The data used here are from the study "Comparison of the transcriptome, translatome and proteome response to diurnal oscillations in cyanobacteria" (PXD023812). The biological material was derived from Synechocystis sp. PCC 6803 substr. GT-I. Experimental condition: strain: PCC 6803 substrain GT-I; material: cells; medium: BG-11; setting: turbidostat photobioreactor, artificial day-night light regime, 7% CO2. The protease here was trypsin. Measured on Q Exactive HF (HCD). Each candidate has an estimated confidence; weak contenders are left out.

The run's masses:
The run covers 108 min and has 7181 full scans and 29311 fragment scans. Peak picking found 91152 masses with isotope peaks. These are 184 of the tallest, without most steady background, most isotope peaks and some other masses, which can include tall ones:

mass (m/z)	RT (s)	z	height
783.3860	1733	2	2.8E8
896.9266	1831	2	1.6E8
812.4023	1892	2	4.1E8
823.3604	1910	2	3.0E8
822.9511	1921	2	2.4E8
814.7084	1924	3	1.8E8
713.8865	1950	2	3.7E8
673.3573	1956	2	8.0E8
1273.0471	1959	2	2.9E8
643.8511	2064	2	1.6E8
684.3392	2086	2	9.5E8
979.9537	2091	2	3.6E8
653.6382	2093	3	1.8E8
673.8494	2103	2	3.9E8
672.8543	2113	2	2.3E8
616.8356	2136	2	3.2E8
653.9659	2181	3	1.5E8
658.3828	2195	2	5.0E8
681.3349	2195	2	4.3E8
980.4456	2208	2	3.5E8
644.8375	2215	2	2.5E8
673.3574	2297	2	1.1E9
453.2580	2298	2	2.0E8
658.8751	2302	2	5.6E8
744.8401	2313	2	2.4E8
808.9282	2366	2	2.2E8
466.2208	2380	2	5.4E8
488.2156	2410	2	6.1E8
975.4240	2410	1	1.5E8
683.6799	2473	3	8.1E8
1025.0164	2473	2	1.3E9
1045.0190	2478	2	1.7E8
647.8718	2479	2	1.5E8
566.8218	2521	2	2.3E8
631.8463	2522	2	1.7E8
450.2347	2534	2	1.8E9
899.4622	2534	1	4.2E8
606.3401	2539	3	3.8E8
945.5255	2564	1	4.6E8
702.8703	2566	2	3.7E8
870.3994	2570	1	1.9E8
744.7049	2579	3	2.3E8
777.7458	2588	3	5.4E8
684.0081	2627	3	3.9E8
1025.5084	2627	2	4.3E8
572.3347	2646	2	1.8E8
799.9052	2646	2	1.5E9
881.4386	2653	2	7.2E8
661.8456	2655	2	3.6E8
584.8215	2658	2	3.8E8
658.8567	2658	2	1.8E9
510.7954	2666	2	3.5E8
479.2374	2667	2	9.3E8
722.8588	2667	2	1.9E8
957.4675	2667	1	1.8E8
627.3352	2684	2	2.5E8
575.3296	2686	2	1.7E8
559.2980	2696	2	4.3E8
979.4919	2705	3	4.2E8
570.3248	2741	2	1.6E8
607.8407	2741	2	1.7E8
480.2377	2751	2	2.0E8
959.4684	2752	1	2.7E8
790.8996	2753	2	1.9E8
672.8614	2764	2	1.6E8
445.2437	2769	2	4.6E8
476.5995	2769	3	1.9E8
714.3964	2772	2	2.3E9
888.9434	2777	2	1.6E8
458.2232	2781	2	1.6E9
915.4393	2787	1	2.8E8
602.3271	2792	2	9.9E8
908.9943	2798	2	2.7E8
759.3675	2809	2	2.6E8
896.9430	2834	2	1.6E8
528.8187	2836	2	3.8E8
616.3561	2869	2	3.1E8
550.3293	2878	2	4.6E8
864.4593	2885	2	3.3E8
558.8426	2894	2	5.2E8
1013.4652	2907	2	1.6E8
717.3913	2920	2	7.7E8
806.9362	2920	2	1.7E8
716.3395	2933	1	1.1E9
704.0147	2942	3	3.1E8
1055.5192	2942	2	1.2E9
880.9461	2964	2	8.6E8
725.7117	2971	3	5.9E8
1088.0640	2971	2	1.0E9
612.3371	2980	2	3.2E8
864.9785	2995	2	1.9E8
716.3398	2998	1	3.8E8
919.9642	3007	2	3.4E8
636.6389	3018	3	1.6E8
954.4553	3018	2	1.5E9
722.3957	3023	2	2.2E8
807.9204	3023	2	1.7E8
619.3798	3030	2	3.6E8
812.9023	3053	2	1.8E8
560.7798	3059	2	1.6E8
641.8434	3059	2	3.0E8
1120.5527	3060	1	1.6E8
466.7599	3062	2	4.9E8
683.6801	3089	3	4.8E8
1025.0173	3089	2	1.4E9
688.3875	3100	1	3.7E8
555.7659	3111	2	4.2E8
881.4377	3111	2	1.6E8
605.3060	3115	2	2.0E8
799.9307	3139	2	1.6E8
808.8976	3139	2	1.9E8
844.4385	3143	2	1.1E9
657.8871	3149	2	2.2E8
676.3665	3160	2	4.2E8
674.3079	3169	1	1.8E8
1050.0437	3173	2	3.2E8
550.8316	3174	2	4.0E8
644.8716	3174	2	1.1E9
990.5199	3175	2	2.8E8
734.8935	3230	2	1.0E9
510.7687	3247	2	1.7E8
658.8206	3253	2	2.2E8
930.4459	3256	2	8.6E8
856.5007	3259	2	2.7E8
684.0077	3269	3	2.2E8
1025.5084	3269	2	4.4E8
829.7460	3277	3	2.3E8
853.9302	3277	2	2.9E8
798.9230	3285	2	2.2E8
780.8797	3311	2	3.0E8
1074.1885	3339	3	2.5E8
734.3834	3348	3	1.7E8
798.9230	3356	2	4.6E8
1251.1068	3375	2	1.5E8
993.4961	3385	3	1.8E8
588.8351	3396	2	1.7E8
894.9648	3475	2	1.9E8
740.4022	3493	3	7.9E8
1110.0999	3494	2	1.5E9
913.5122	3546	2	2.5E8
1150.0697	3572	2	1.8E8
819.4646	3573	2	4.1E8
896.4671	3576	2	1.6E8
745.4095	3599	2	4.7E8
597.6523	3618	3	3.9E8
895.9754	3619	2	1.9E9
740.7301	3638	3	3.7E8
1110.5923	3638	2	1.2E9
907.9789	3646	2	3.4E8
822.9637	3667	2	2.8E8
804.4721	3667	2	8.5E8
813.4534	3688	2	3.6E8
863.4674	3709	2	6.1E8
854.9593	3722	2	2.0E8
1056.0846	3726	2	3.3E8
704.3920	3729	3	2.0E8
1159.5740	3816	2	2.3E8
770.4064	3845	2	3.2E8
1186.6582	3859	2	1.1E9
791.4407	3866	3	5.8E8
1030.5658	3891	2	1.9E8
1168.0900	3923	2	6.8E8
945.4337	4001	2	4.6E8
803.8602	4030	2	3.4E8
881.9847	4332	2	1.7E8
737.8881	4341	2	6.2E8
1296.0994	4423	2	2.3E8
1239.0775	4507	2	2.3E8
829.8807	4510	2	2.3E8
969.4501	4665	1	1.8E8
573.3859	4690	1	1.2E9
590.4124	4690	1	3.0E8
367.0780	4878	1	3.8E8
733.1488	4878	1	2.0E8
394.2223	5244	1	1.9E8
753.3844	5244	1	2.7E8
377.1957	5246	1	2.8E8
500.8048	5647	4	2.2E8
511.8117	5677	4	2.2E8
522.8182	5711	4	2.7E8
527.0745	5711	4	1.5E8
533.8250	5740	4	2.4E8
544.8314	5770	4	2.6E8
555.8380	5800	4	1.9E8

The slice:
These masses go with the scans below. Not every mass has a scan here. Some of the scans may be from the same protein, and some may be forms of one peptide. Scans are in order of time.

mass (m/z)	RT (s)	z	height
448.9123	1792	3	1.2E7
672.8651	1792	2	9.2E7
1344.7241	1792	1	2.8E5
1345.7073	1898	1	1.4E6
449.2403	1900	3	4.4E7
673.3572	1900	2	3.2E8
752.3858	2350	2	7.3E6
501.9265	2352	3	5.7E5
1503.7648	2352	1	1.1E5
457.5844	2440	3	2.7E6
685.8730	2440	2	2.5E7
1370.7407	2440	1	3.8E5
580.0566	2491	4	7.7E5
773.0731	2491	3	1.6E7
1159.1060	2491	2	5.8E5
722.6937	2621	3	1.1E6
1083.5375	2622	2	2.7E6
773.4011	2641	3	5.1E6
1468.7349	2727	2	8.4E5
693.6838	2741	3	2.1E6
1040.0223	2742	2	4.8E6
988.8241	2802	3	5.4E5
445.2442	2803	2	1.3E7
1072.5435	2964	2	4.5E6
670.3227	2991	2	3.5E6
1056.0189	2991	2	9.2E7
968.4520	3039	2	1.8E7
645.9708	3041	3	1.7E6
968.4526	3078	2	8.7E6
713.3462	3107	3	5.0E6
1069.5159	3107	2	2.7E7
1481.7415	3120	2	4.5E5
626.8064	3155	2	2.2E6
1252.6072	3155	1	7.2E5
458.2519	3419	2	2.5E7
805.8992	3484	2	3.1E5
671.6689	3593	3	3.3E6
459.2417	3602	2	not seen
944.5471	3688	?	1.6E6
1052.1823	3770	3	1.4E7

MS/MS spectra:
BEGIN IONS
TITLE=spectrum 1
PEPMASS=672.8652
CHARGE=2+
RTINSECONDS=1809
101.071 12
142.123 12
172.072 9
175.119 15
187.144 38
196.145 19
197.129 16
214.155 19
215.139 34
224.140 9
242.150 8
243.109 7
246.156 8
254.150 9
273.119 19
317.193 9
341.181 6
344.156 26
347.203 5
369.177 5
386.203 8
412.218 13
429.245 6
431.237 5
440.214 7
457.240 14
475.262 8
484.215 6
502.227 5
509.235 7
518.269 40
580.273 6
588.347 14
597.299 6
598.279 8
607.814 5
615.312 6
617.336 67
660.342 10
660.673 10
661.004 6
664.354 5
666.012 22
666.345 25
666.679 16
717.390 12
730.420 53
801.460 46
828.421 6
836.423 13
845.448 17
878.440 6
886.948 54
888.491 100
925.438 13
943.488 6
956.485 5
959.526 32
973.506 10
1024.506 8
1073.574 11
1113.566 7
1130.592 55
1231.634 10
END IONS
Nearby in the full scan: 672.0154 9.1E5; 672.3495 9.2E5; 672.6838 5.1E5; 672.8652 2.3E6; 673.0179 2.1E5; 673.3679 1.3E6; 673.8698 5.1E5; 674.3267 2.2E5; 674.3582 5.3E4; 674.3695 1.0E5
Suggested sequence: ITGNASAIVSNAAR (confidence 99%)
Annotated peaks: 175.12: y1; 246.16: y2; 317.19: y3; 431.24: y4; 518.27: y5; 617.34: y6; 730.42: y7; 801.46: y8; 888.49: y9; 959.53: y10; 1073.57: y11; 1130.59: y12; 1231.63: y13; 215.14: b2; 386.20: b4; 457.24: b5; 615.31: b7; 1113.57: y12-NH3; 607.81: y13-NH3++; 197.13: b2-H2O; 254.15: b3-H2O; 369.18: b4-NH3; 440.21: b5-NH3; 597.30: b7-H2O; 598.28: b7-NH3; 187.14: a2; 429.25: a5; 664.35: precursor-NH3++; 172.07: internal GN; 243.11: internal GNA; 273.12: internal TGN; 344.16: internal TGNA

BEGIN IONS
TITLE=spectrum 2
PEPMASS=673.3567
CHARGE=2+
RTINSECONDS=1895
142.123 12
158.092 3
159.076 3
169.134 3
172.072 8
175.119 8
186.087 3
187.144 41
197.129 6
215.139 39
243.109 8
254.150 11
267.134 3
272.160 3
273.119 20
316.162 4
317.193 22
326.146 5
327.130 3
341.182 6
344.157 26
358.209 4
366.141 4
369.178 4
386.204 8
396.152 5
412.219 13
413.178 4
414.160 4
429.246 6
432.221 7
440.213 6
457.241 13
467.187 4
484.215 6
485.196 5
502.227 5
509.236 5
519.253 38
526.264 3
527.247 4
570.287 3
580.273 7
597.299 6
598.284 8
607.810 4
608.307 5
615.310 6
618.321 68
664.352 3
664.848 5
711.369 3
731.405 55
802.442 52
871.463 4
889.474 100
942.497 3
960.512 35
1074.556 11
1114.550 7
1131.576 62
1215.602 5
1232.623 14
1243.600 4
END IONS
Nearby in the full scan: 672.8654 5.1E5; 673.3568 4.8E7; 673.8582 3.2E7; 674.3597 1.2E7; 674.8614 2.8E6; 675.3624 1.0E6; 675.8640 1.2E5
Compared with scan 1, this peptide measures about 0.98 Da heavier. Shared peaks include that scan's b2, b4, b5, b7, y1 and y3. Moved by the same mass: scan 1's y4 to 432.22, y5 to 519.25, y6 to 618.32, y7 to 731.41, y8 to 802.44.
Suggested sequence: ITGNASAIVSN(deam)AAR (confidence 99%)
Annotated peaks: 175.12: y1; 317.19: y3; 432.22: y4; 519.25: y5; 618.32: y6; 731.41: y7; 802.44: y8; 889.47: y9; 960.51: y10; 1074.56: y11; 1131.58: y12; 1232.62: y13; 215.14: b2; 272.16: b3; 386.20: b4; 457.24: b5; 615.31: b7; 158.09: y1-NH3; 502.23: y5-NH3; 871.46: y9-H2O; 942.50: y10-H2O; 1114.55: y12-NH3; 1215.60: y13-NH3; 607.81: y13-H2O++; 608.31: y13-NH3++; 197.13: b2-H2O; 254.15: b3-H2O; 369.18: b4-NH3; 440.21: b5-NH3; 526.26: b6-H2O; 527.25: b6-NH3; 597.30: b7-H2O; 598.28: b7-NH3; 711.37: b8-NH3; 187.14: a2; 358.21: a4; 429.25: a5; 664.35: precursor-H2O++; 664.85: precursor-NH3++; 159.08: internal TG; 172.07: internal GN; 186.09: internal NA; 243.11: internal GNA; 273.12: internal TGN; 344.16: internal TGNA

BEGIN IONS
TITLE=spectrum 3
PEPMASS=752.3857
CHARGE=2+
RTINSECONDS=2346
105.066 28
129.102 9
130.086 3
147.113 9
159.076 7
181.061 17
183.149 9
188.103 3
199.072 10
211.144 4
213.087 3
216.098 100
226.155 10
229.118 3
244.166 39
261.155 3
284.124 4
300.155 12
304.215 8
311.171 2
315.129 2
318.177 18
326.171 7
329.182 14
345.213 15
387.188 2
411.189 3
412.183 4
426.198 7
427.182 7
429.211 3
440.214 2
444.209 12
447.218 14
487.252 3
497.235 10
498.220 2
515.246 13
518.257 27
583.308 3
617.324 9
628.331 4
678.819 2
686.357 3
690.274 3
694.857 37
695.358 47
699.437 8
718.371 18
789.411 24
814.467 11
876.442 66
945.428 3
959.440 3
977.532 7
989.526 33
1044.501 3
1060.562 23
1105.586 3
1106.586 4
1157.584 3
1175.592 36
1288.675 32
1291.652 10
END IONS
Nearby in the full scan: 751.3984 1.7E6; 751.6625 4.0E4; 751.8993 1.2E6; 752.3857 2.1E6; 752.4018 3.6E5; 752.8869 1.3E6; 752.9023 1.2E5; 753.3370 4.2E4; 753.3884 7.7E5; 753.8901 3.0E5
Suggested sequence: SQLDALSATVAEGNK (confidence 99%)
Annotated peaks: 147.11: y1; 261.16: y2; 318.18: y3; 447.22: y4; 518.26: y5; 617.32: y6; 718.37: y7; 789.41: y8; 876.44: y9; 989.53: y10; 1060.56: y11; 1175.59: y12; 1288.68: y13; 216.10: b2; 329.18: b3; 444.21: b4; 515.25: b5; 628.33: b6; 129.10: y1-H2O; 130.09: y1-NH3; 429.21: y4-H2O; 1157.58: y12-H2O; 199.07: b2-NH3; 311.17: b3-H2O; 426.20: b4-H2O; 427.18: b4-NH3; 497.24: b5-H2O; 498.22: b5-NH3; 188.10: a2; 487.25: a5; 159.08: internal SA; 229.12: internal LD; 300.16: internal LDA; 387.19: internal DALS

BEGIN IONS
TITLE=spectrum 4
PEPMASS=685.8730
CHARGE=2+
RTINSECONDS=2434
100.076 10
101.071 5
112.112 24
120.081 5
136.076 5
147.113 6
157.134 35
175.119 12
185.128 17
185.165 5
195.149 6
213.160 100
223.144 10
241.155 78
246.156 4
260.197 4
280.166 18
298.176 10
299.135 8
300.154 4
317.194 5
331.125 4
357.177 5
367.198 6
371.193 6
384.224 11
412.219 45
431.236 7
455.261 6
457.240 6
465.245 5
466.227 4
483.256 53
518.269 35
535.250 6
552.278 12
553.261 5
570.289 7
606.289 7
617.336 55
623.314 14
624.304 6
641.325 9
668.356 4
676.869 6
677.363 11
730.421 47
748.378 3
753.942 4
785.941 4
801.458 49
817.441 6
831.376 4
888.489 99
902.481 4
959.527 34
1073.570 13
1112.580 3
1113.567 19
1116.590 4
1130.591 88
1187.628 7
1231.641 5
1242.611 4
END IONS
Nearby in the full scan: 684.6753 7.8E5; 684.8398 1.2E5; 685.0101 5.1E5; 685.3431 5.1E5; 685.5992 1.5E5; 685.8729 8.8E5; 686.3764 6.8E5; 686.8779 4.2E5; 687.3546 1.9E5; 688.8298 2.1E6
Compared with scan 1, the neutral mass is about 26.02 Da heavier. Recurring here: that scan's y6, y7, y8, y9, y10, y11, y12 and y13. Shifted by that mass: scan 1's b2 to 241.16, b4 to 412.22, b5 to 483.26, b7 to 641.33.
Suggested sequence: (+26)-ITGNASAIVSNAAR (confidence 85%); another sequence or form (confidence 15%)
Annotated peaks: 175.12: y1; 246.16: y2; 317.19: y3; 431.24: y4; 518.27: y5; 617.34: y6; 730.42: y7; 801.46: y8; 888.49: y9; 959.53: y10; 1073.57: y11; 1130.59: y12; 1231.64: y13; 241.16: b2; 298.18: b3; 412.22: b4; 483.26: b5; 570.29: b6; 641.33: b7; 1112.58: y12-H2O; 1113.57: y12-NH3; 223.14: b2-H2O; 280.17: b3-H2O; 465.25: b5-H2O; 466.23: b5-NH3; 552.28: b6-H2O; 553.26: b6-NH3; 623.31: b7-H2O; 624.30: b7-NH3; 112.11: a1; 213.16: a2; 384.22: a4; 455.26: a5; 676.87: precursor-H2O++; 677.36: precursor-NH3++; 157.13: internal AI-CO; 185.13: internal AI

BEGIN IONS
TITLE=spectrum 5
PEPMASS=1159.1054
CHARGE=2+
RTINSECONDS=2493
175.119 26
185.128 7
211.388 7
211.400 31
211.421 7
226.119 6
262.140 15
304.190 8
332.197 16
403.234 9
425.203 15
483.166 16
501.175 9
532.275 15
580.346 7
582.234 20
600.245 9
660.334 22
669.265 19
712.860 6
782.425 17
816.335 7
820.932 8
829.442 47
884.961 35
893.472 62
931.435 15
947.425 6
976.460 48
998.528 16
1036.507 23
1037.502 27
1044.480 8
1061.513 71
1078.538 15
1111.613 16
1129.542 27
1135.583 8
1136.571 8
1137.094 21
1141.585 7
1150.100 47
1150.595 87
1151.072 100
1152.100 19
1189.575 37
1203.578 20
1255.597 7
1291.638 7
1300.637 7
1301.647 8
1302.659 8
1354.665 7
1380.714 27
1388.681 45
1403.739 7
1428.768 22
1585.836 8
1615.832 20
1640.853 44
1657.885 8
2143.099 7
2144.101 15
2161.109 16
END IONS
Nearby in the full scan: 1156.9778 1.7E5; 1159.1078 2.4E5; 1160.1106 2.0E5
Suggested sequence: ALFAEQPQLIQPGGNAYTSRR (confidence 90%)
Annotated peaks: 175.12: y1; 1078.54: y10; 1657.89: y15; 829.44: y15++; 893.47: y16++; 185.13: b2; 332.20: b3; 403.23: b4; 532.28: b5; 660.33: b6; 998.53: b9; 1111.61: b10; 2143.10: b20; 1061.51: y10-NH3; 1189.58: y11-NH3; 1302.66: y12-NH3; 1640.85: y15-NH3; 820.93: y15-NH3++; 884.96: y16-NH3++; 1150.10: precursor-H2O++; 1150.60: precursor-NH3++; 226.12: internal QP; 580.35: internal PQLIQ; 2144.10: b20 iso1

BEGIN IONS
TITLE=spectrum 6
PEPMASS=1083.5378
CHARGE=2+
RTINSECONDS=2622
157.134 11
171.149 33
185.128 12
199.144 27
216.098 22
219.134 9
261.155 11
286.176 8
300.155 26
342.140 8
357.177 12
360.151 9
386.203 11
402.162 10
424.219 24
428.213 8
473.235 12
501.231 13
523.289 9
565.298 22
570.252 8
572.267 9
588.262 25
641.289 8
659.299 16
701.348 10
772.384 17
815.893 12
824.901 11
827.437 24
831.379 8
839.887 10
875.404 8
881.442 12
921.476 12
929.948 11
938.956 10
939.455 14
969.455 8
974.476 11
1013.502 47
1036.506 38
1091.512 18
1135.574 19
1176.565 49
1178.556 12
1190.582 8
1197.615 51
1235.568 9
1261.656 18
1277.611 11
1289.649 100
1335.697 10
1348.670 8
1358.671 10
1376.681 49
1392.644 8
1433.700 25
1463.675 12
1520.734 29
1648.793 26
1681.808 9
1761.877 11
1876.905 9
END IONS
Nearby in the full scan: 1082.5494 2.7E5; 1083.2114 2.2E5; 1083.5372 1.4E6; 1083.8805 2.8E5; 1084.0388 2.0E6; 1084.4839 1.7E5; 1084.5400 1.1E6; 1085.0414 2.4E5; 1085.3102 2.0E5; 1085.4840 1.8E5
Suggested sequence: VVSQADARGEYLSGSQLDALS (confidence 99%)
Annotated peaks: 219.13: y2; 1681.81: y16; 199.14: b2; 286.18: b3; 827.44: b8; 1013.50: b10; 1176.57: b11; 1289.65: b12; 1376.68: b13; 1433.70: b14; 1520.73: b15; 1648.79: b16; 824.90: b16++; 1761.88: b17; 881.44: b17++; 1876.91: b18; 938.96: b18++; 974.48: b19++; 772.38: y8-H2O; 1358.67: b13-H2O; 815.89: b16-H2O++; 929.95: b18-H2O++; 171.15: a2; 1261.66: a12; 157.13: internal AL-CO; 185.13: internal AL; 216.10: internal SQ; 300.16: internal LDA; 357.18: internal QLD; 360.15: internal SGSQ; 386.20: internal VSQA; 402.16: internal SQAD; 428.21: internal QLDA; 939.46: b18++ iso1

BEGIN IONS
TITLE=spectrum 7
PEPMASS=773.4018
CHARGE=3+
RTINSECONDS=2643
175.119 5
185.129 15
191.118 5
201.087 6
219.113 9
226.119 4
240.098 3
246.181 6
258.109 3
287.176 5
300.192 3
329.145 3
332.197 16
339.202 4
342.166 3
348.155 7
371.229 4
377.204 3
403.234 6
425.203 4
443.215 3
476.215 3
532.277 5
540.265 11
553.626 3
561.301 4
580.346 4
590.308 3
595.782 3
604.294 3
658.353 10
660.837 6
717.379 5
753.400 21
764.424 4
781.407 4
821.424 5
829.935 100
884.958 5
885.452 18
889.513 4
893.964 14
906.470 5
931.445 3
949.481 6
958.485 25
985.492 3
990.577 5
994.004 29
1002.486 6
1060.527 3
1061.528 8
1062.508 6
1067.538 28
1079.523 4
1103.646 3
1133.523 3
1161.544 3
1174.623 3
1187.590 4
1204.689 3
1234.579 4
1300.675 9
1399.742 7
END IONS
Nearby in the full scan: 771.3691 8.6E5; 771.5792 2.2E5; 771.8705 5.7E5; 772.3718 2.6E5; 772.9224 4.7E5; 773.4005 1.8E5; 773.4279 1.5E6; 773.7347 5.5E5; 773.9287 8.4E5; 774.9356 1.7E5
Against scan 5, the neutral mass is about 0.99 Da heavier. Recurring here: scan 5's b2, b3, b4, b5 and y1. Shifted by that mass, divided by the ion's charge: scan 5's y10 to 1079.52, y15++ to 829.94, y16++ to 893.96.
Suggested sequence: ALFAEQPQLIQPGGN(deam)AYTSRR (confidence 98%)
Annotated peaks: 175.12: y1; 753.40: y6; 377.20: y6++; 1079.52: y10; 540.27: y10++; 604.29: y11++; 660.84: y12++; 717.38: y13++; 781.41: y14++; 829.94: y15++; 893.96: y16++; 958.49: y17++; 994.00: y18++; 1067.54: y19++; 185.13: b2; 332.20: b3; 403.23: b4; 532.28: b5; 885.45: b8; 595.78: y11-NH3++; 821.42: y15-NH3++; 884.96: y16-H2O++; 949.48: y17-H2O++; 985.49: y18-NH3++; 191.12: internal FA-CO; 201.09: internal AE; 219.11: internal FA; 226.12: internal QP; 240.10: internal EQ-H2O; 258.11: internal EQ; 329.15: internal AEQ; 339.20: internal PQL; 348.16: internal FAE; 476.22: internal FAEQ; 580.35: internal PQLIQ

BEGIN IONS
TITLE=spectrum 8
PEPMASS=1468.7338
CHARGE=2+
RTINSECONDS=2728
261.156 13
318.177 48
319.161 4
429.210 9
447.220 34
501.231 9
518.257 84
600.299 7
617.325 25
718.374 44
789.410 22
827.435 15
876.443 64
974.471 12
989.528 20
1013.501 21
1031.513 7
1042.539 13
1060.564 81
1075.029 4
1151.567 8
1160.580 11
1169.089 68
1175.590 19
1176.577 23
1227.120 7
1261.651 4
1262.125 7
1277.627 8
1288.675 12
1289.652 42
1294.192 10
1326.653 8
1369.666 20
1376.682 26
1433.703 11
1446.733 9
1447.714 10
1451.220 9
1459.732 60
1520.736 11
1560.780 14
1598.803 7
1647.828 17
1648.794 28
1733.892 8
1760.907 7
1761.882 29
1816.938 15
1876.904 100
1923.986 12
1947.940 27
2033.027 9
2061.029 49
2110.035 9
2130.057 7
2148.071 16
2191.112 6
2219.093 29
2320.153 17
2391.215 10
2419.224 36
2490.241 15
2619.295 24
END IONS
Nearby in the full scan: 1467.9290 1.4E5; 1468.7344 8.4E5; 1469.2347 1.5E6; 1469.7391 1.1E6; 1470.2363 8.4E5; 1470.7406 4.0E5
Compared with scan 6, this peptide measures about 770.39 Da heavier. Shared peaks include that scan's b12, b13, b14, b15, b16, b17, b18 and b19++. Moved by the same mass: scan 6's y2 to 989.53 (y10 here).
Suggested sequence: VVSQADARGEYLSGSQLDALSATVAEGNK (confidence 99%)
Annotated peaks: 261.16: y2; 318.18: y3; 447.22: y4; 518.26: y5; 617.33: y6; 718.37: y7; 789.41: y8; 876.44: y9; 989.53: y10; 1060.56: y11; 1175.59: y12; 1288.68: y13; 1560.78: y16; 1647.83: y17; 1760.91: y18; 2110.04: y21; 1169.09: y23++; 1262.13: y25++; 1369.67: y27++; 600.30: b6; 827.44: b8; 1013.50: b10; 1289.65: b12; 1376.68: b13; 1433.70: b14; 1520.74: b15; 1648.79: b16; 1761.88: b17; 1876.90: b18; 1947.94: b19; 974.47: b19++; 2061.03: b20; 2148.07: b21; 2219.09: b22; 2320.15: b23; 1160.58: b23++; 2419.22: b24; 2490.24: b25; 2619.30: b26; 429.21: y4-H2O; 501.23: y5-NH3; 2130.06: b21-H2O; 1151.57: b23-H2O++; 1261.65: a12; 1733.89: a17; 2033.03: a20; 2191.11: a22; 2391.22: a24; 1459.73: precursor-H2O++

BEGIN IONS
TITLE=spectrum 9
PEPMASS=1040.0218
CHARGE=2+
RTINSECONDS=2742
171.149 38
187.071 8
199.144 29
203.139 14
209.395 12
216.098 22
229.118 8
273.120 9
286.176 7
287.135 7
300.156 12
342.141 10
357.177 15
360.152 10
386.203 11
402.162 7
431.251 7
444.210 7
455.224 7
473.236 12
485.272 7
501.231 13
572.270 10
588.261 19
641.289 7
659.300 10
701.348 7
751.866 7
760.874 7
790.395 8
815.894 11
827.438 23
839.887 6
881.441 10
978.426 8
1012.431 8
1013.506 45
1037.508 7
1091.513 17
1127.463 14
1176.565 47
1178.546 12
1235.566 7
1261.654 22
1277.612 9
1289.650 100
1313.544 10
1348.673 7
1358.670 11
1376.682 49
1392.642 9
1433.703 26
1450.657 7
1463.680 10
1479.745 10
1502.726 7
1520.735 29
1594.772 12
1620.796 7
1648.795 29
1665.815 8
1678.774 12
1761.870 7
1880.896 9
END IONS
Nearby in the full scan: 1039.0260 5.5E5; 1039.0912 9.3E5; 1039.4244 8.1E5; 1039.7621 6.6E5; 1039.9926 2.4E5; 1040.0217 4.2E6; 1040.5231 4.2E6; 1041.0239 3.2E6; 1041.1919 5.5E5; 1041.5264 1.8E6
Relative to scan 6, this peptide measures about 87.03 Da lighter. Recurring here: scan 6's b11, b12, b13, b14, b15, b16, b17 and b17++. Shifted by that mass: scan 6's y16 to 1594.77 (y15 here).
Suggested sequence: VVSQADARGEYLSGSQLDAL (confidence 99%)
Annotated peaks: 203.14: y2; 431.25: y4; 790.40: y8; 1479.75: y14; 1594.77: y15; 1665.82: y16; 1880.90: y18; 199.14: b2; 286.18: b3; 485.27: b5; 827.44: b8; 1013.51: b10; 1176.57: b11; 1289.65: b12; 1376.68: b13; 1433.70: b14; 1520.74: b15; 760.87: b15++; 1648.80: b16; 1761.87: b17; 881.44: b17++; 300.16: y3-H2O; 1358.67: b13-H2O; 1502.73: b15-H2O; 751.87: b15-H2O++; 815.89: b16-H2O++; 171.15: a2; 1261.65: a12; 1620.80: a16; 187.07: internal AD; 216.10: internal SQ; 229.12: internal LD; 273.12: internal GSQ; 287.14: internal SQA; 357.18: internal QLD; 360.15: internal SGSQ; 386.20: internal VSQA; 402.16: internal SQAD; 444.21: internal SQLD

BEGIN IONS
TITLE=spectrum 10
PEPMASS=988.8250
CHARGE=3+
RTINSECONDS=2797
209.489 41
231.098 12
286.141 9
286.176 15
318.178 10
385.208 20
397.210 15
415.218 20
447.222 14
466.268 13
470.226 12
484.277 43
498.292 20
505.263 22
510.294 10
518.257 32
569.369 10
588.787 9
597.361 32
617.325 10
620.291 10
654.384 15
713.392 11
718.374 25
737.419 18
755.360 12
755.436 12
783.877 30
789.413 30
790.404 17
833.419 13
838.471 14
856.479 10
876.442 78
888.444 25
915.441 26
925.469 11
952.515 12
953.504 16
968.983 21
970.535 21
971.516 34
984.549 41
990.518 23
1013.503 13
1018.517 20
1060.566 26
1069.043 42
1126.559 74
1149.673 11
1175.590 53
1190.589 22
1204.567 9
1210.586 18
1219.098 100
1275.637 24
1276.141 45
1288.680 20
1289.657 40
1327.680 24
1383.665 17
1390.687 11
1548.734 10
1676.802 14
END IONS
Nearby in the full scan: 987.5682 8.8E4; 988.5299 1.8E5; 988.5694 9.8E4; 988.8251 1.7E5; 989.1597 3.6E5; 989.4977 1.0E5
Suggested sequence: VVSQADARGEYLSGS(fo)QLDALSATVAEGNK (confidence 45%); VVSQADARGEYLS(fo)GSQLDALSATVAEGNK (confidence 45%)
Annotated peaks for the first candidate: 318.18: y3; 447.22: y4; 518.26: y5; 617.33: y6; 718.37: y7; 789.41: y8; 876.44: y9; 1060.57: y11; 1175.59: y12; 1288.68: y13; 1383.67: y27++; 286.18: b3; 1013.50: b10; 588.79: b11++; 1289.66: b12; 1548.73: b15; 1676.80: b16; 971.52: y10-H2O; 397.21: b4-NH3

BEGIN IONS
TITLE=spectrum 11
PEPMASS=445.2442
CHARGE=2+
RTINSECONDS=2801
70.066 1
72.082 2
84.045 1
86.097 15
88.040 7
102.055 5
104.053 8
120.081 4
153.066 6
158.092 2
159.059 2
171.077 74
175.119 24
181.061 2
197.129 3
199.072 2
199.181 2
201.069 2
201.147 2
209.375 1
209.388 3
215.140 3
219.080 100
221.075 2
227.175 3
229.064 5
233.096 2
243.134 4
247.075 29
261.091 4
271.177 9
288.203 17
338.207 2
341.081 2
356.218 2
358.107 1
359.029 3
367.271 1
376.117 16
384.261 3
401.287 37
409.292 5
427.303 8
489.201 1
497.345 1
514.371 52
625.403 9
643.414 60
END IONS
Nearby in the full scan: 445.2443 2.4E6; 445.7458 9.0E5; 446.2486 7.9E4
Suggested sequence: DMEIILR (confidence 99%)
Annotated peaks: 175.12: y1; 288.20: y2; 401.29: y3; 514.37: y4; 643.41: y5; 247.08: b2; 376.12: b3; 489.20: b4; 158.09: y1-NH3; 271.18: y2-NH3; 384.26: y3-NH3; 497.35: y4-NH3; 625.40: y5-H2O; 229.06: b2-H2O; 358.11: b3-H2O; 88.04: a1; 219.08: a2; 199.18: internal II-CO; 215.14: internal EI-CO; 227.18: internal II; 233.10: internal ME-CO; 243.13: internal EI; 261.09: internal ME; 338.21: internal EII-H2O; 356.22: internal EII; 84.05: imm(E-H2O); 86.10: imm(L/I); 102.06: imm(E); 104.05: imm(M)

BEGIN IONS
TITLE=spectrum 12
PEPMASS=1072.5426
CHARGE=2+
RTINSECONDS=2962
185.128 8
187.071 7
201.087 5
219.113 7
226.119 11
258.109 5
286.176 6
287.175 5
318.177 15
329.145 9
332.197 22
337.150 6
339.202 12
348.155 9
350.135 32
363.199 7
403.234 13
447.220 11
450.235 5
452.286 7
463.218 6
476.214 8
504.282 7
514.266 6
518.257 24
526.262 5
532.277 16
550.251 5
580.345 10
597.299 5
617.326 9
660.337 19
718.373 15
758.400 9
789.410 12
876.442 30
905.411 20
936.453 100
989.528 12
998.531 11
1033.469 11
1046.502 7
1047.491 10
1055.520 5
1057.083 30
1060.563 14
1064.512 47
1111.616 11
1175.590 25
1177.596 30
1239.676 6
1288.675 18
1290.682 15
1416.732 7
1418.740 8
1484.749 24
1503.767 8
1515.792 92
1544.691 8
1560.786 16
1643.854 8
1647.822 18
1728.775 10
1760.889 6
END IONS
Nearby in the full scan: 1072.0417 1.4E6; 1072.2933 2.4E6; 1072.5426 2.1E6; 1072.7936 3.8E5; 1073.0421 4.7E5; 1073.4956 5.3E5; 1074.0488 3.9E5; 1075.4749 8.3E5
Compared with scan 5, this peptide measures about 173.13 Da lighter. Shared peaks include scan 5's b2, b3, b4, b5, b6, b9 and b10. Shifted by that mass: that scan's y10 to 905.41 (y9 here), y15 to 1484.75 (y14 here).
Suggested sequence: ALFAEQPQLIQPGGN(-nh3)AYTSR (confidence 70%); another sequence or form (confidence 30%)
Annotated peaks: 363.20: y3; 526.26: y4; 597.30: y5; 905.41: y9; 1033.47: y10; 1484.75: y14; 185.13: b2; 332.20: b3; 403.23: b4; 532.28: b5; 660.34: b6; 998.53: b9; 1111.62: b10; 1239.68: b11; 514.27: b5-H2O; 504.28: a5

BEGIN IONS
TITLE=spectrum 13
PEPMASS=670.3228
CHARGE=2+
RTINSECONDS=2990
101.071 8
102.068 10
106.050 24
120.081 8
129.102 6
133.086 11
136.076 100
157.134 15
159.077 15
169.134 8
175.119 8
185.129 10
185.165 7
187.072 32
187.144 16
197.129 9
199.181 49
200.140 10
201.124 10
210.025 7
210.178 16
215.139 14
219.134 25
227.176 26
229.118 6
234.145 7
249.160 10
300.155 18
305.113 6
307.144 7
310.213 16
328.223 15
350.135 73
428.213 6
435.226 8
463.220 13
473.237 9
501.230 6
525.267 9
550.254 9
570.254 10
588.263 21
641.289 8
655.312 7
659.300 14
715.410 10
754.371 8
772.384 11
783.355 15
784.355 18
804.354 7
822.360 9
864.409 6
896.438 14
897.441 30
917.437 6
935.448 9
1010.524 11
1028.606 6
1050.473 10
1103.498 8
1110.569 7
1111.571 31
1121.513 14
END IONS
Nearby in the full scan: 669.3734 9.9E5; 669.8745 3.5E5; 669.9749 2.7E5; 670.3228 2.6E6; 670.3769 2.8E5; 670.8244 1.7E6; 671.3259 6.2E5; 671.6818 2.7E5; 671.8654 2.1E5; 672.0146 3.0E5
Compared with scan 6, this peptide measures about 826.43 Da lighter. Shared peaks include that scan's y2. Moved by the same mass: that scan's b10 to 187.07 (b2 here), b11 to 350.14 (b3 here), b12 to 463.22 (b4 here), b13 to 550.25 (b5 here), b16 to 822.36 (b8 here).
Suggested sequence: GEYLSGSQLDALS (confidence 99%)
Annotated peaks: 106.05: y1; 219.13: y2; 187.07: b2; 350.14: b3; 463.22: b4; 550.25: b5; 822.36: b8; 935.45: b9; 1050.47: b10; 1121.51: b11; 201.12: y2-H2O; 772.38: y8-H2O; 804.35: b8-H2O; 917.44: b9-H2O; 1103.50: b11-H2O; 159.08: a2; 435.23: a4; 300.16: internal LDA; 428.21: internal QLDA; 101.07: imm(Q); 136.08: imm(Y)

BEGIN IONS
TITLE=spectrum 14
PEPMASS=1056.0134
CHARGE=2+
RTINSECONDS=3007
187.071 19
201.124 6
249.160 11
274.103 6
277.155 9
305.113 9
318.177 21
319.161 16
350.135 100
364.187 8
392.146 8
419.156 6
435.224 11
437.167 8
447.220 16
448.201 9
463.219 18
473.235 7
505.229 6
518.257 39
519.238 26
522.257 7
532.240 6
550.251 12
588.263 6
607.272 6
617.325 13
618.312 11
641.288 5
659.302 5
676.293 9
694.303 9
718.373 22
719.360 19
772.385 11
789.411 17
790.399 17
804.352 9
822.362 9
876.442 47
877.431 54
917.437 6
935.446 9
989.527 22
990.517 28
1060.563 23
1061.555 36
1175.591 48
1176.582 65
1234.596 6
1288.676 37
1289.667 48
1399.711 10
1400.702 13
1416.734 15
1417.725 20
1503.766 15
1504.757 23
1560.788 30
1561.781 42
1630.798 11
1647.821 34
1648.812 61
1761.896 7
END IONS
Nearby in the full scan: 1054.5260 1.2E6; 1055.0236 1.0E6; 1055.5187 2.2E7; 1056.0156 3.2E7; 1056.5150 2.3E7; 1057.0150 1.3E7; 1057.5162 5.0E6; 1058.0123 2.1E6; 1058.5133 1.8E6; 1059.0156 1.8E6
Suggested sequence: unknown

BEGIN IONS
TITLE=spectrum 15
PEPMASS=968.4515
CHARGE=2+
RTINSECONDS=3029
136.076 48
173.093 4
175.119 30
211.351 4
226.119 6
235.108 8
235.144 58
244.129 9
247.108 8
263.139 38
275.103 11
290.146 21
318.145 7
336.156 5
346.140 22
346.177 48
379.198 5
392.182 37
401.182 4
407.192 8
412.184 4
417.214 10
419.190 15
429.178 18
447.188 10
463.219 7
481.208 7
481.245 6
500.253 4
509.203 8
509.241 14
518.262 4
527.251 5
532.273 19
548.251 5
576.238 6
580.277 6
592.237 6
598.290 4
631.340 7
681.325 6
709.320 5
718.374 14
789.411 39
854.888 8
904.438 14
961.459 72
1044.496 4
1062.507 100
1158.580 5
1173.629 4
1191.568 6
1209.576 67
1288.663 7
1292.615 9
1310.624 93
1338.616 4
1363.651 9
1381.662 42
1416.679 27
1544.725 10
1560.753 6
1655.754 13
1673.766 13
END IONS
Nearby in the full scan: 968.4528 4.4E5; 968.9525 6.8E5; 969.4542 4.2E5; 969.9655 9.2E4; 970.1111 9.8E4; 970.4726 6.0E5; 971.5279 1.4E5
Suggested sequence: YVT(fo)YATFTGDASVLEDR (confidence 90%)
Annotated peaks: 175.12: y1; 290.15: y2; 419.19: y3; 532.27: y4; 631.34: y5; 718.37: y6; 789.41: y7; 904.44: y8; 961.46: y9; 1062.51: y10; 1209.58: y11; 1310.62: y12; 1381.66: y13; 1544.73: y14; 1673.77: y15; 263.14: b2; 392.18: b3; 401.18: y3-H2O; 1044.50: y10-H2O; 1191.57: y11-H2O; 1292.62: y12-H2O; 1363.65: y13-H2O; 1655.75: y15-H2O; 709.32: b6-H2O; 235.14: a2; 173.09: internal AT; 235.11: internal YA; 318.15: internal YAT-H2O; 336.16: internal YAT; 407.19: internal TFTG; 463.22: internal VT(fo)YA; 136.08: imm(Y)

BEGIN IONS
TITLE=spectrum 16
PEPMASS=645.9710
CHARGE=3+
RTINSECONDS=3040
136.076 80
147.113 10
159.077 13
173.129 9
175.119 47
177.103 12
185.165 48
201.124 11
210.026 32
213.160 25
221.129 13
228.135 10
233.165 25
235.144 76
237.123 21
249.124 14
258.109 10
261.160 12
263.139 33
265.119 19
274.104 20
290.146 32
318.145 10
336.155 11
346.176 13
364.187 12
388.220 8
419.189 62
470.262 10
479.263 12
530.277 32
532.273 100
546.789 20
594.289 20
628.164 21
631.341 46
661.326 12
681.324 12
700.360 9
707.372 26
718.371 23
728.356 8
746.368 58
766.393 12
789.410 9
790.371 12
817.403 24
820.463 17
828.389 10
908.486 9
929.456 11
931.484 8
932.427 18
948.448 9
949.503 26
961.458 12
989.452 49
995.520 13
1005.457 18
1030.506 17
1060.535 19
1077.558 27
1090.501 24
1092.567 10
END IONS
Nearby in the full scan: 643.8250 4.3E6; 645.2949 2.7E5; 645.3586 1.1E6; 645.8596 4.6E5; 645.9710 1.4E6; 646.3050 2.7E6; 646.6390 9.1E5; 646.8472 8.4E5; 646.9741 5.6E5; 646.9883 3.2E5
Same neutral mass as scan 15, at another charge and at about the same time. A modification may sit on another residue here, which would move the fragments between the two sites. Shared peaks include scan 15's b2, y1, y2, y3, y4 and y5.
Suggested sequence: YVTYATFTGDAS(fo)VLEDR (confidence 90%)
Annotated peaks: 175.12: y1; 290.15: y2; 419.19: y3; 532.27: y4; 631.34: y5; 746.37: y6; 817.40: y7; 932.43: y8; 989.45: y9; 1090.50: y10; 263.14: b2; 364.19: b3; 728.36: y6-H2O; 346.18: b3-H2O; 681.32: b6-H2O; 828.39: b7-H2O; 235.14: a2; 159.08: internal TG; 173.13: internal VT-CO; 185.17: internal VL-CO; 201.12: internal VT; 213.16: internal VL; 221.13: internal TF-CO; 237.12: internal TY-CO; 249.12: internal TF; 265.12: internal TY; 274.10: internal TGD; 318.15: internal TYA-H2O; 336.16: internal TYA; 136.08: imm(Y)

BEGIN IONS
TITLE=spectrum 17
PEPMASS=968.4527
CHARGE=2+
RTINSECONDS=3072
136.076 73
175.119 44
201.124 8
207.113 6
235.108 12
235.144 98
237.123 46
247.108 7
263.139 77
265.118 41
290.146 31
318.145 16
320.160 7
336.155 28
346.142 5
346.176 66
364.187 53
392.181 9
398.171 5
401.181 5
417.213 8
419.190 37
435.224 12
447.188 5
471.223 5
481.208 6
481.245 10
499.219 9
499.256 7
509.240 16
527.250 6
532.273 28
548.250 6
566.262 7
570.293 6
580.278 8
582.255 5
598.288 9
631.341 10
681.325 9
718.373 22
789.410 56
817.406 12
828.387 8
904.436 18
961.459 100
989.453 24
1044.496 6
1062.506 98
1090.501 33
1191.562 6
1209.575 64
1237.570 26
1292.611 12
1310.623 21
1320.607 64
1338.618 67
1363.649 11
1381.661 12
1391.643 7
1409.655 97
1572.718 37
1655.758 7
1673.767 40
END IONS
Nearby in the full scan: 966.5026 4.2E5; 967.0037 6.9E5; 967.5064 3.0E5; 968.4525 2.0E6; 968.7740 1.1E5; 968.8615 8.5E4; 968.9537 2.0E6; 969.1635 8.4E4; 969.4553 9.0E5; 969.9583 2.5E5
Same neutral mass as scan 16, at another charge. A modification may sit on another residue here, which would move the fragments between the two sites. Recurring here: that scan's b2, b3, y1, y2, y3, y4 and y5.
Suggested sequence: YVTYAT(fo)FTGDASVLEDR (confidence 55%); YVTYATFT(fo)GDASVLEDR (confidence 30%); another sequence or form (confidence 15%)
Annotated peaks for the first candidate: 175.12: y1; 290.15: y2; 419.19: y3; 532.27: y4; 631.34: y5; 718.37: y6; 789.41: y7; 904.44: y8; 961.46: y9; 1062.51: y10; 1209.58: y11; 1338.62: y12; 1409.66: y13; 1572.72: y14; 1673.77: y15; 263.14: b2; 364.19: b3; 527.25: b4; 598.29: b5; 401.18: y3-H2O; 1044.50: y10-H2O; 1191.56: y11-H2O; 1320.61: y12-H2O; 1391.64: y13-H2O; 1655.76: y15-H2O; 828.39: y15-H2O++; 346.18: b3-H2O; 509.24: b4-H2O; 580.28: b5-H2O; 235.14: a2; 499.26: a4; 570.29: a5; 201.12: internal VT; 207.11: internal YA-CO; 235.11: internal YA; 237.12: internal TY-CO; 247.11: internal TY-H2O; 265.12: internal TY; 318.15: internal TYA-H2O; 336.16: internal TYA; 435.22: internal VTYA; 136.08: imm(Y)

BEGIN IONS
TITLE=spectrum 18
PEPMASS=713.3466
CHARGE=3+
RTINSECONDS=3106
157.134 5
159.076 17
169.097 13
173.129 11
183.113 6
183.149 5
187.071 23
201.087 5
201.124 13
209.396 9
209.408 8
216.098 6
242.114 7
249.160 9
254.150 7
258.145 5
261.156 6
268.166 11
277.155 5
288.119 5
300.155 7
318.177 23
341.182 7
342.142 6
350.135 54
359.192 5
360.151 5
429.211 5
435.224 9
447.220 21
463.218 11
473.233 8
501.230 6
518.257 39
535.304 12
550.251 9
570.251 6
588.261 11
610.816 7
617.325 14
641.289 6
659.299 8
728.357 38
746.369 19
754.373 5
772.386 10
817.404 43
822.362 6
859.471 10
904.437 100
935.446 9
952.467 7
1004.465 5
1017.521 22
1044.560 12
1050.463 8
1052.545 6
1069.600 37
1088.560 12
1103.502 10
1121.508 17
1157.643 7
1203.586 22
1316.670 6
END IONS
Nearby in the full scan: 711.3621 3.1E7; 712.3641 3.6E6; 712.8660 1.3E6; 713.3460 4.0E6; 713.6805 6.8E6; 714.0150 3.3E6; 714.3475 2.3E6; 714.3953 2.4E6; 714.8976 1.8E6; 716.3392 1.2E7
Relative to scan 3, the neutral mass is about 634.26 Da heavier. Shared peaks include that scan's y2, y3, y4, y5 and y6.
Suggested sequence: GEYLSGSQLDALSAT(fo)VAEGNK (confidence 90%)
Annotated peaks: 261.16: y2; 318.18: y3; 447.22: y4; 518.26: y5; 617.33: y6; 746.37: y7; 817.40: y8; 904.44: y9; 1017.52: y10; 1088.56: y11; 1203.59: y12; 1316.67: y13; 187.07: b2; 350.14: b3; 463.22: b4; 550.25: b5; 822.36: b8; 935.45: b9; 1121.51: b11; 429.21: y4-H2O; 501.23: y5-NH3; 728.36: y7-H2O; 1103.50: b11-H2O; 159.08: a2; 435.22: a4; 173.13: internal LS-CO; 183.11: internal LS-H2O; 201.09: internal AT(fo); 201.12: internal LS; 216.10: internal SQ; 249.16: internal YL-CO; 258.15: internal LSG; 277.16: internal YL; 288.12: internal SAT(fo); 300.16: internal LDA; 360.15: internal SGSQ

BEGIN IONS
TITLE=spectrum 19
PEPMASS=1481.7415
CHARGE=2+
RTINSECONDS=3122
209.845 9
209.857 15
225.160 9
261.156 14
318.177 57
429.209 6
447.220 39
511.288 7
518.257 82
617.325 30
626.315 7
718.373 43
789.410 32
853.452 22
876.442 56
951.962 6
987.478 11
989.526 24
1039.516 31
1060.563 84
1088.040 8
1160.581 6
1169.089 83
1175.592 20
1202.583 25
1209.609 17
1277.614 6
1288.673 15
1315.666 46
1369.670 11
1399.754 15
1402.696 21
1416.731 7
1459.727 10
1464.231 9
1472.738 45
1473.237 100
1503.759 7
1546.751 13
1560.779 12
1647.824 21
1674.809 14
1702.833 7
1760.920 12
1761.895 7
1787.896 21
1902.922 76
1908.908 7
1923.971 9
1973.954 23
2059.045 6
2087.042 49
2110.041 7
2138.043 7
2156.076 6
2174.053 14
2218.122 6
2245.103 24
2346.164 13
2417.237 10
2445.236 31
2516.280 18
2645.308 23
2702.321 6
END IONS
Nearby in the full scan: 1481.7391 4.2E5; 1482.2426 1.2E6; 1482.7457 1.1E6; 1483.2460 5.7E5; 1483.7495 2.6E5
Suggested sequence: (+26)-VVSQADARGEYLSGSQLDALSATVAEGNK (confidence 35%); another sequence or form (confidence 65%)
Annotated peaks: 261.16: y2; 318.18: y3; 447.22: y4; 518.26: y5; 617.33: y6; 718.37: y7; 789.41: y8; 876.44: y9; 989.53: y10; 1060.56: y11; 1175.59: y12; 1288.67: y13; 1416.73: y14; 1503.76: y15; 1560.78: y16; 1647.82: y17; 1923.97: y19; 2110.04: y21; 1169.09: y23++; 1369.67: y27++; 225.16: b2; 511.29: b5; 626.32: b6; 853.45: b8; 1039.52: b10; 1202.58: b11; 1315.67: b12; 1402.70: b13; 1459.73: b14; 1546.75: b15; 1674.81: b16; 1787.90: b17; 1902.92: b18; 951.96: b18++; 1973.95: b19; 987.48: b19++; 2087.04: b20; 2245.10: b22; 2346.16: b23; 2445.24: b24; 2516.28: b25; 2645.31: b26; 2702.32: b27; 429.21: y4-H2O; 1160.58: y23-NH3++; 2156.08: b21-H2O; 2059.05: a20; 2417.24: a24; 1472.74: precursor-H2O++; 1473.24: precursor-NH3++

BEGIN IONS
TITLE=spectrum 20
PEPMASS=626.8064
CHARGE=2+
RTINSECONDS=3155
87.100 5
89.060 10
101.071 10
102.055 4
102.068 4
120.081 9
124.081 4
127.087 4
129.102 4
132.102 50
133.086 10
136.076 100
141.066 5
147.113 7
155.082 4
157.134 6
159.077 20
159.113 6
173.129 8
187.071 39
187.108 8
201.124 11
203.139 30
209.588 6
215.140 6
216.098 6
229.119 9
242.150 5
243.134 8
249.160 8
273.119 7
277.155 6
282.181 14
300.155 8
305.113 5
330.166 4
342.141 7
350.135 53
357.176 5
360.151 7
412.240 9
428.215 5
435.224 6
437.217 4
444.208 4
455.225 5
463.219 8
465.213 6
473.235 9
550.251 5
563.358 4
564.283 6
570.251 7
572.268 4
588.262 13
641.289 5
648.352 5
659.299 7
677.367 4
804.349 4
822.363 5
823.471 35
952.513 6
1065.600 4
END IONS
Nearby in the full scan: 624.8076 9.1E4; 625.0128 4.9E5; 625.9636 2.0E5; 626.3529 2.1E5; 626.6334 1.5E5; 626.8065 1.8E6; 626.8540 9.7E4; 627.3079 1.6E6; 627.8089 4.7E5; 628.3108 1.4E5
Compared with scan 13, this peptide measures about 87.03 Da lighter. The peaks in common include scan 13's b2, b3, b4, b5 and b8. Shifted by that mass: that scan's y2 to 132.10 (y1 here).
Suggested sequence: GEYLSGSQLDAL (confidence 99%)
Annotated peaks: 132.10: y1; 203.14: y2; 187.07: b2; 350.14: b3; 463.22: b4; 550.25: b5; 822.36: b8; 300.16: y3-H2O; 804.35: b8-H2O; 159.08: a2; 435.22: a4; 173.13: internal LS-CO; 201.12: internal LS; 216.10: internal SQ; 229.12: internal LD; 242.15: internal QL; 249.16: internal YL-CO; 273.12: internal GSQ; 277.16: internal YL; 357.18: internal QLD; 360.15: internal SGSQ; 428.22: internal QLDA; 444.21: internal SQLD; 101.07: imm(Q); 102.06: imm(E); 136.08: imm(Y)

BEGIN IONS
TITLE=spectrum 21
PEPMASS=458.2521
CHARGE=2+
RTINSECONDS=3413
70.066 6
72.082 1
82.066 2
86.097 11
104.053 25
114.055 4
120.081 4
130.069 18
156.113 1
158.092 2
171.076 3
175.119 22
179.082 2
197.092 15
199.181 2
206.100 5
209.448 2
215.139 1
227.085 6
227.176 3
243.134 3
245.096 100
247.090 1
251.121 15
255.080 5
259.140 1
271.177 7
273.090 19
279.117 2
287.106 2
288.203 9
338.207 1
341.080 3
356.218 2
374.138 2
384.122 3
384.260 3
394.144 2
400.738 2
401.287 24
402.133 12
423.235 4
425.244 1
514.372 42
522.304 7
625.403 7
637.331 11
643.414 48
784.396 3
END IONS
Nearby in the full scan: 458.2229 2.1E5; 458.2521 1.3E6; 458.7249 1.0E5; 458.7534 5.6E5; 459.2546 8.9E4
Compared with scan 11, the neutral mass is about 26.02 Da heavier. The peaks in common include that scan's y1, y2, y3, y4 and y5. Shifted by that mass: that scan's b2 to 273.09, b3 to 402.13.
Suggested sequence: (+26)-DMEIILR (confidence 65%); another sequence or form (confidence 35%)
Annotated peaks: 175.12: y1; 288.20: y2; 401.29: y3; 514.37: y4; 643.41: y5; 273.09: b2; 402.13: b3; 158.09: y1-NH3; 271.18: y2-NH3; 384.26: y3-NH3; 625.40: y5-H2O; 255.08: b2-H2O; 384.12: b3-H2O; 114.06: a1; 245.10: a2; 374.14: a3; 199.18: internal II-CO; 215.14: internal EI-CO; 227.18: internal II; 243.13: internal EI; 338.21: internal EII-H2O; 356.22: internal EII; 86.10: imm(L/I); 104.05: imm(M)

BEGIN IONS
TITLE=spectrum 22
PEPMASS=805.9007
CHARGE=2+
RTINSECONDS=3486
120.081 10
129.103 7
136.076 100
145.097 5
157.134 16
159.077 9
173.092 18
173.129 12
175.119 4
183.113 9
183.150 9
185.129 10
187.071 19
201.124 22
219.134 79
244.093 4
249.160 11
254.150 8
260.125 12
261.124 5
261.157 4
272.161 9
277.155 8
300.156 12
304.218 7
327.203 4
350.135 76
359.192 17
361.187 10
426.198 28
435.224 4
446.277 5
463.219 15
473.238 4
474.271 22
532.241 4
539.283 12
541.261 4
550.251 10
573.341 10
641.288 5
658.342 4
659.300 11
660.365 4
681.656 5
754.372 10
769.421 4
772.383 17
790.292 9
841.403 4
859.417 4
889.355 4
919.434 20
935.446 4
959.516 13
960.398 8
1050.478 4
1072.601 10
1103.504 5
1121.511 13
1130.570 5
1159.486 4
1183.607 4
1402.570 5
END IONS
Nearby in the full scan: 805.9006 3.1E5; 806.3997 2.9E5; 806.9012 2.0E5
Relative to scan 13, the neutral mass is about 271.16 Da heavier. Shared peaks include scan 13's b2, b3, b4, b5, b9, b10 and b11.
Suggested sequence: GEYLSGSQLDALSATV (confidence 99%)
Annotated peaks: 219.13: y2; 187.07: b2; 350.14: b3; 463.22: b4; 550.25: b5; 935.45: b9; 1050.48: b10; 1121.51: b11; 201.12: y2-H2O; 272.16: y3-H2O; 359.19: y4-H2O; 658.34: y7-H2O; 1130.57: y12-H2O; 532.24: b5-H2O; 1103.50: b11-H2O; 159.08: a2; 435.22: a4; 145.10: internal AT-CO; 157.13: internal AL-CO; 173.09: internal AT; 185.13: internal AL; 249.16: internal YL-CO; 260.13: internal SAT; 277.16: internal YL; 300.16: internal LDA; 136.08: imm(Y)

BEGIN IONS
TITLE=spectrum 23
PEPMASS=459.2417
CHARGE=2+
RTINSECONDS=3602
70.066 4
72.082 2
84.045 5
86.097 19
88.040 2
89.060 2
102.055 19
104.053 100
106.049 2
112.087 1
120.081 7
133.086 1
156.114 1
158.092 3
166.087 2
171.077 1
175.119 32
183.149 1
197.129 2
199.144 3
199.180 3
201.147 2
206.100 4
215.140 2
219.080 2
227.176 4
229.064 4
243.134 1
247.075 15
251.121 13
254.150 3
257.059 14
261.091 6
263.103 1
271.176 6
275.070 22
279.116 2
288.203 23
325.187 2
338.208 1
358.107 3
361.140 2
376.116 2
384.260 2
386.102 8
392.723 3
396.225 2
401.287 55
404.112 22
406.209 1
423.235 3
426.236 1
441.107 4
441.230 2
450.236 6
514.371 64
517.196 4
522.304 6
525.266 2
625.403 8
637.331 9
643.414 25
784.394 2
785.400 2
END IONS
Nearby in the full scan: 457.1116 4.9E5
Compared with scan 11, this peptide measures about 28.00 Da heavier. Shared peaks include scan 11's y1, y2, y3, y4 and y5. Moved by the same mass: scan 11's b2 to 275.07, b3 to 404.11, b4 to 517.20.
Suggested sequence: (fo)-DMEIILR (confidence 85%); another sequence or form (confidence 15%)
Annotated peaks: 175.12: y1; 288.20: y2; 401.29: y3; 514.37: y4; 643.41: y5; 275.07: b2; 404.11: b3; 517.20: b4; 158.09: y1-NH3; 271.18: y2-NH3; 384.26: y3-NH3; 625.40: y5-H2O; 257.06: b2-H2O; 386.10: b3-H2O; 247.08: a2; 376.12: a3; 450.24: precursor-H2O++; 199.18: internal II-CO; 215.14: internal EI-CO; 227.18: internal II; 243.13: internal EI; 261.09: internal ME; 84.05: imm(E-H2O); 86.10: imm(L/I); 88.04: imm(D); 102.06: imm(E); 104.05: imm(M); 112.09: imm(R-NH3)

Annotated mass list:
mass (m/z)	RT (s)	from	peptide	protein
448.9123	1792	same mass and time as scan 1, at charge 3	ITGNASAIVSNAAR	cpcB
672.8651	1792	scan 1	ITGNASAIVSNAAR	cpcB
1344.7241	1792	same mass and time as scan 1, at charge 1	ITGNASAIVSNAAR	cpcB
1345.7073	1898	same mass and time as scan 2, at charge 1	ITGNASAIVSN(deam)AAR	cpcB
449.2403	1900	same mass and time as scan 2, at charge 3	ITGNASAIVSN(deam)AAR	cpcB
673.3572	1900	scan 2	ITGNASAIVSN(deam)AAR	cpcB
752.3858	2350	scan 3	SQLDALSATVAEGNK	cpcB
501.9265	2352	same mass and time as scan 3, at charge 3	SQLDALSATVAEGNK	cpcB
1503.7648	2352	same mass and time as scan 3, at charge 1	SQLDALSATVAEGNK	cpcB
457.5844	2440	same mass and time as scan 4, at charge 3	(+26)-ITGNASAIVSNAAR	cpcB
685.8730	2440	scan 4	(+26)-ITGNASAIVSNAAR	cpcB
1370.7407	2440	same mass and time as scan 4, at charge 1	(+26)-ITGNASAIVSNAAR	cpcB
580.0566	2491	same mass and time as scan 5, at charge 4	ALFAEQPQLIQPGGNAYTSRR	cpcB
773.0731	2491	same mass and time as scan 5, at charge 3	ALFAEQPQLIQPGGNAYTSRR	cpcB
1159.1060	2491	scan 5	ALFAEQPQLIQPGGNAYTSRR	cpcB
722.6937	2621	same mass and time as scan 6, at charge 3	VVSQADARGEYLSGSQLDALS	cpcB
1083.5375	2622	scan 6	VVSQADARGEYLSGSQLDALS	cpcB
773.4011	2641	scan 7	ALFAEQPQLIQPGGN(deam)AYTSRR	cpcB
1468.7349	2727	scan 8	VVSQADARGEYLSGSQLDALSATVAEGNK	cpcB
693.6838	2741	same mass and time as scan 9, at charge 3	VVSQADARGEYLSGSQLDAL	cpcB
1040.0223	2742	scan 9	VVSQADARGEYLSGSQLDAL	cpcB
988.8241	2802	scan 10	VVSQADARGEYLSGS(fo)QLDALSATVAEGNK (site uncertain)	cpcB
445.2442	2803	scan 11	DMEIILR	cpcB
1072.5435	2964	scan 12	ALFAEQPQLIQPGGN(-nh3)AYTSR (uncertain)	cpcB, if the peptide is right
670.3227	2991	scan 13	GEYLSGSQLDALS	cpcB
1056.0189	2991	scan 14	unlabelled	-
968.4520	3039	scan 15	YVT(fo)YATFTGDASVLEDR	cpcB
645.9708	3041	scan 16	YVTYATFTGDAS(fo)VLEDR	cpcB
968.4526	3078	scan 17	YVTYAT(fo)FTGDASVLEDR (site uncertain)	cpcB
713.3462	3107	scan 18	GEYLSGSQLDALSAT(fo)VAEGNK	cpcB
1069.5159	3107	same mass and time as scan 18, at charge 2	GEYLSGSQLDALSAT(fo)VAEGNK	cpcB
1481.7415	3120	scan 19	(+26)-VVSQADARGEYLSGSQLDALSATVAEGNK (only a guess)	cpcB, if the peptide is right
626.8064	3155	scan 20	GEYLSGSQLDAL	cpcB
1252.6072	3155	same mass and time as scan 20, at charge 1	GEYLSGSQLDAL	cpcB
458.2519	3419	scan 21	(+26)-DMEIILR (uncertain)	cpcB, if the peptide is right
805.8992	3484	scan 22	GEYLSGSQLDALSATV	cpcB
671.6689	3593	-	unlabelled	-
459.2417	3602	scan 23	(fo)-DMEIILR	cpcB
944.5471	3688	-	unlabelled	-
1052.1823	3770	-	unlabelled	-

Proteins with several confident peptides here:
- Scans 1, 2, 3, 4, 5, 6, 7, 8, 9, 10, 11, 13, 15, 16, 17, 18, 20, 22 and 23: 12 peptides of C-phycocyanin beta subunit (cpcB, Q54714). These scans cover residues 8-36, 44-78 and 85-108 of its 172 residues. Scans 12, 19 and 21 may belong here too.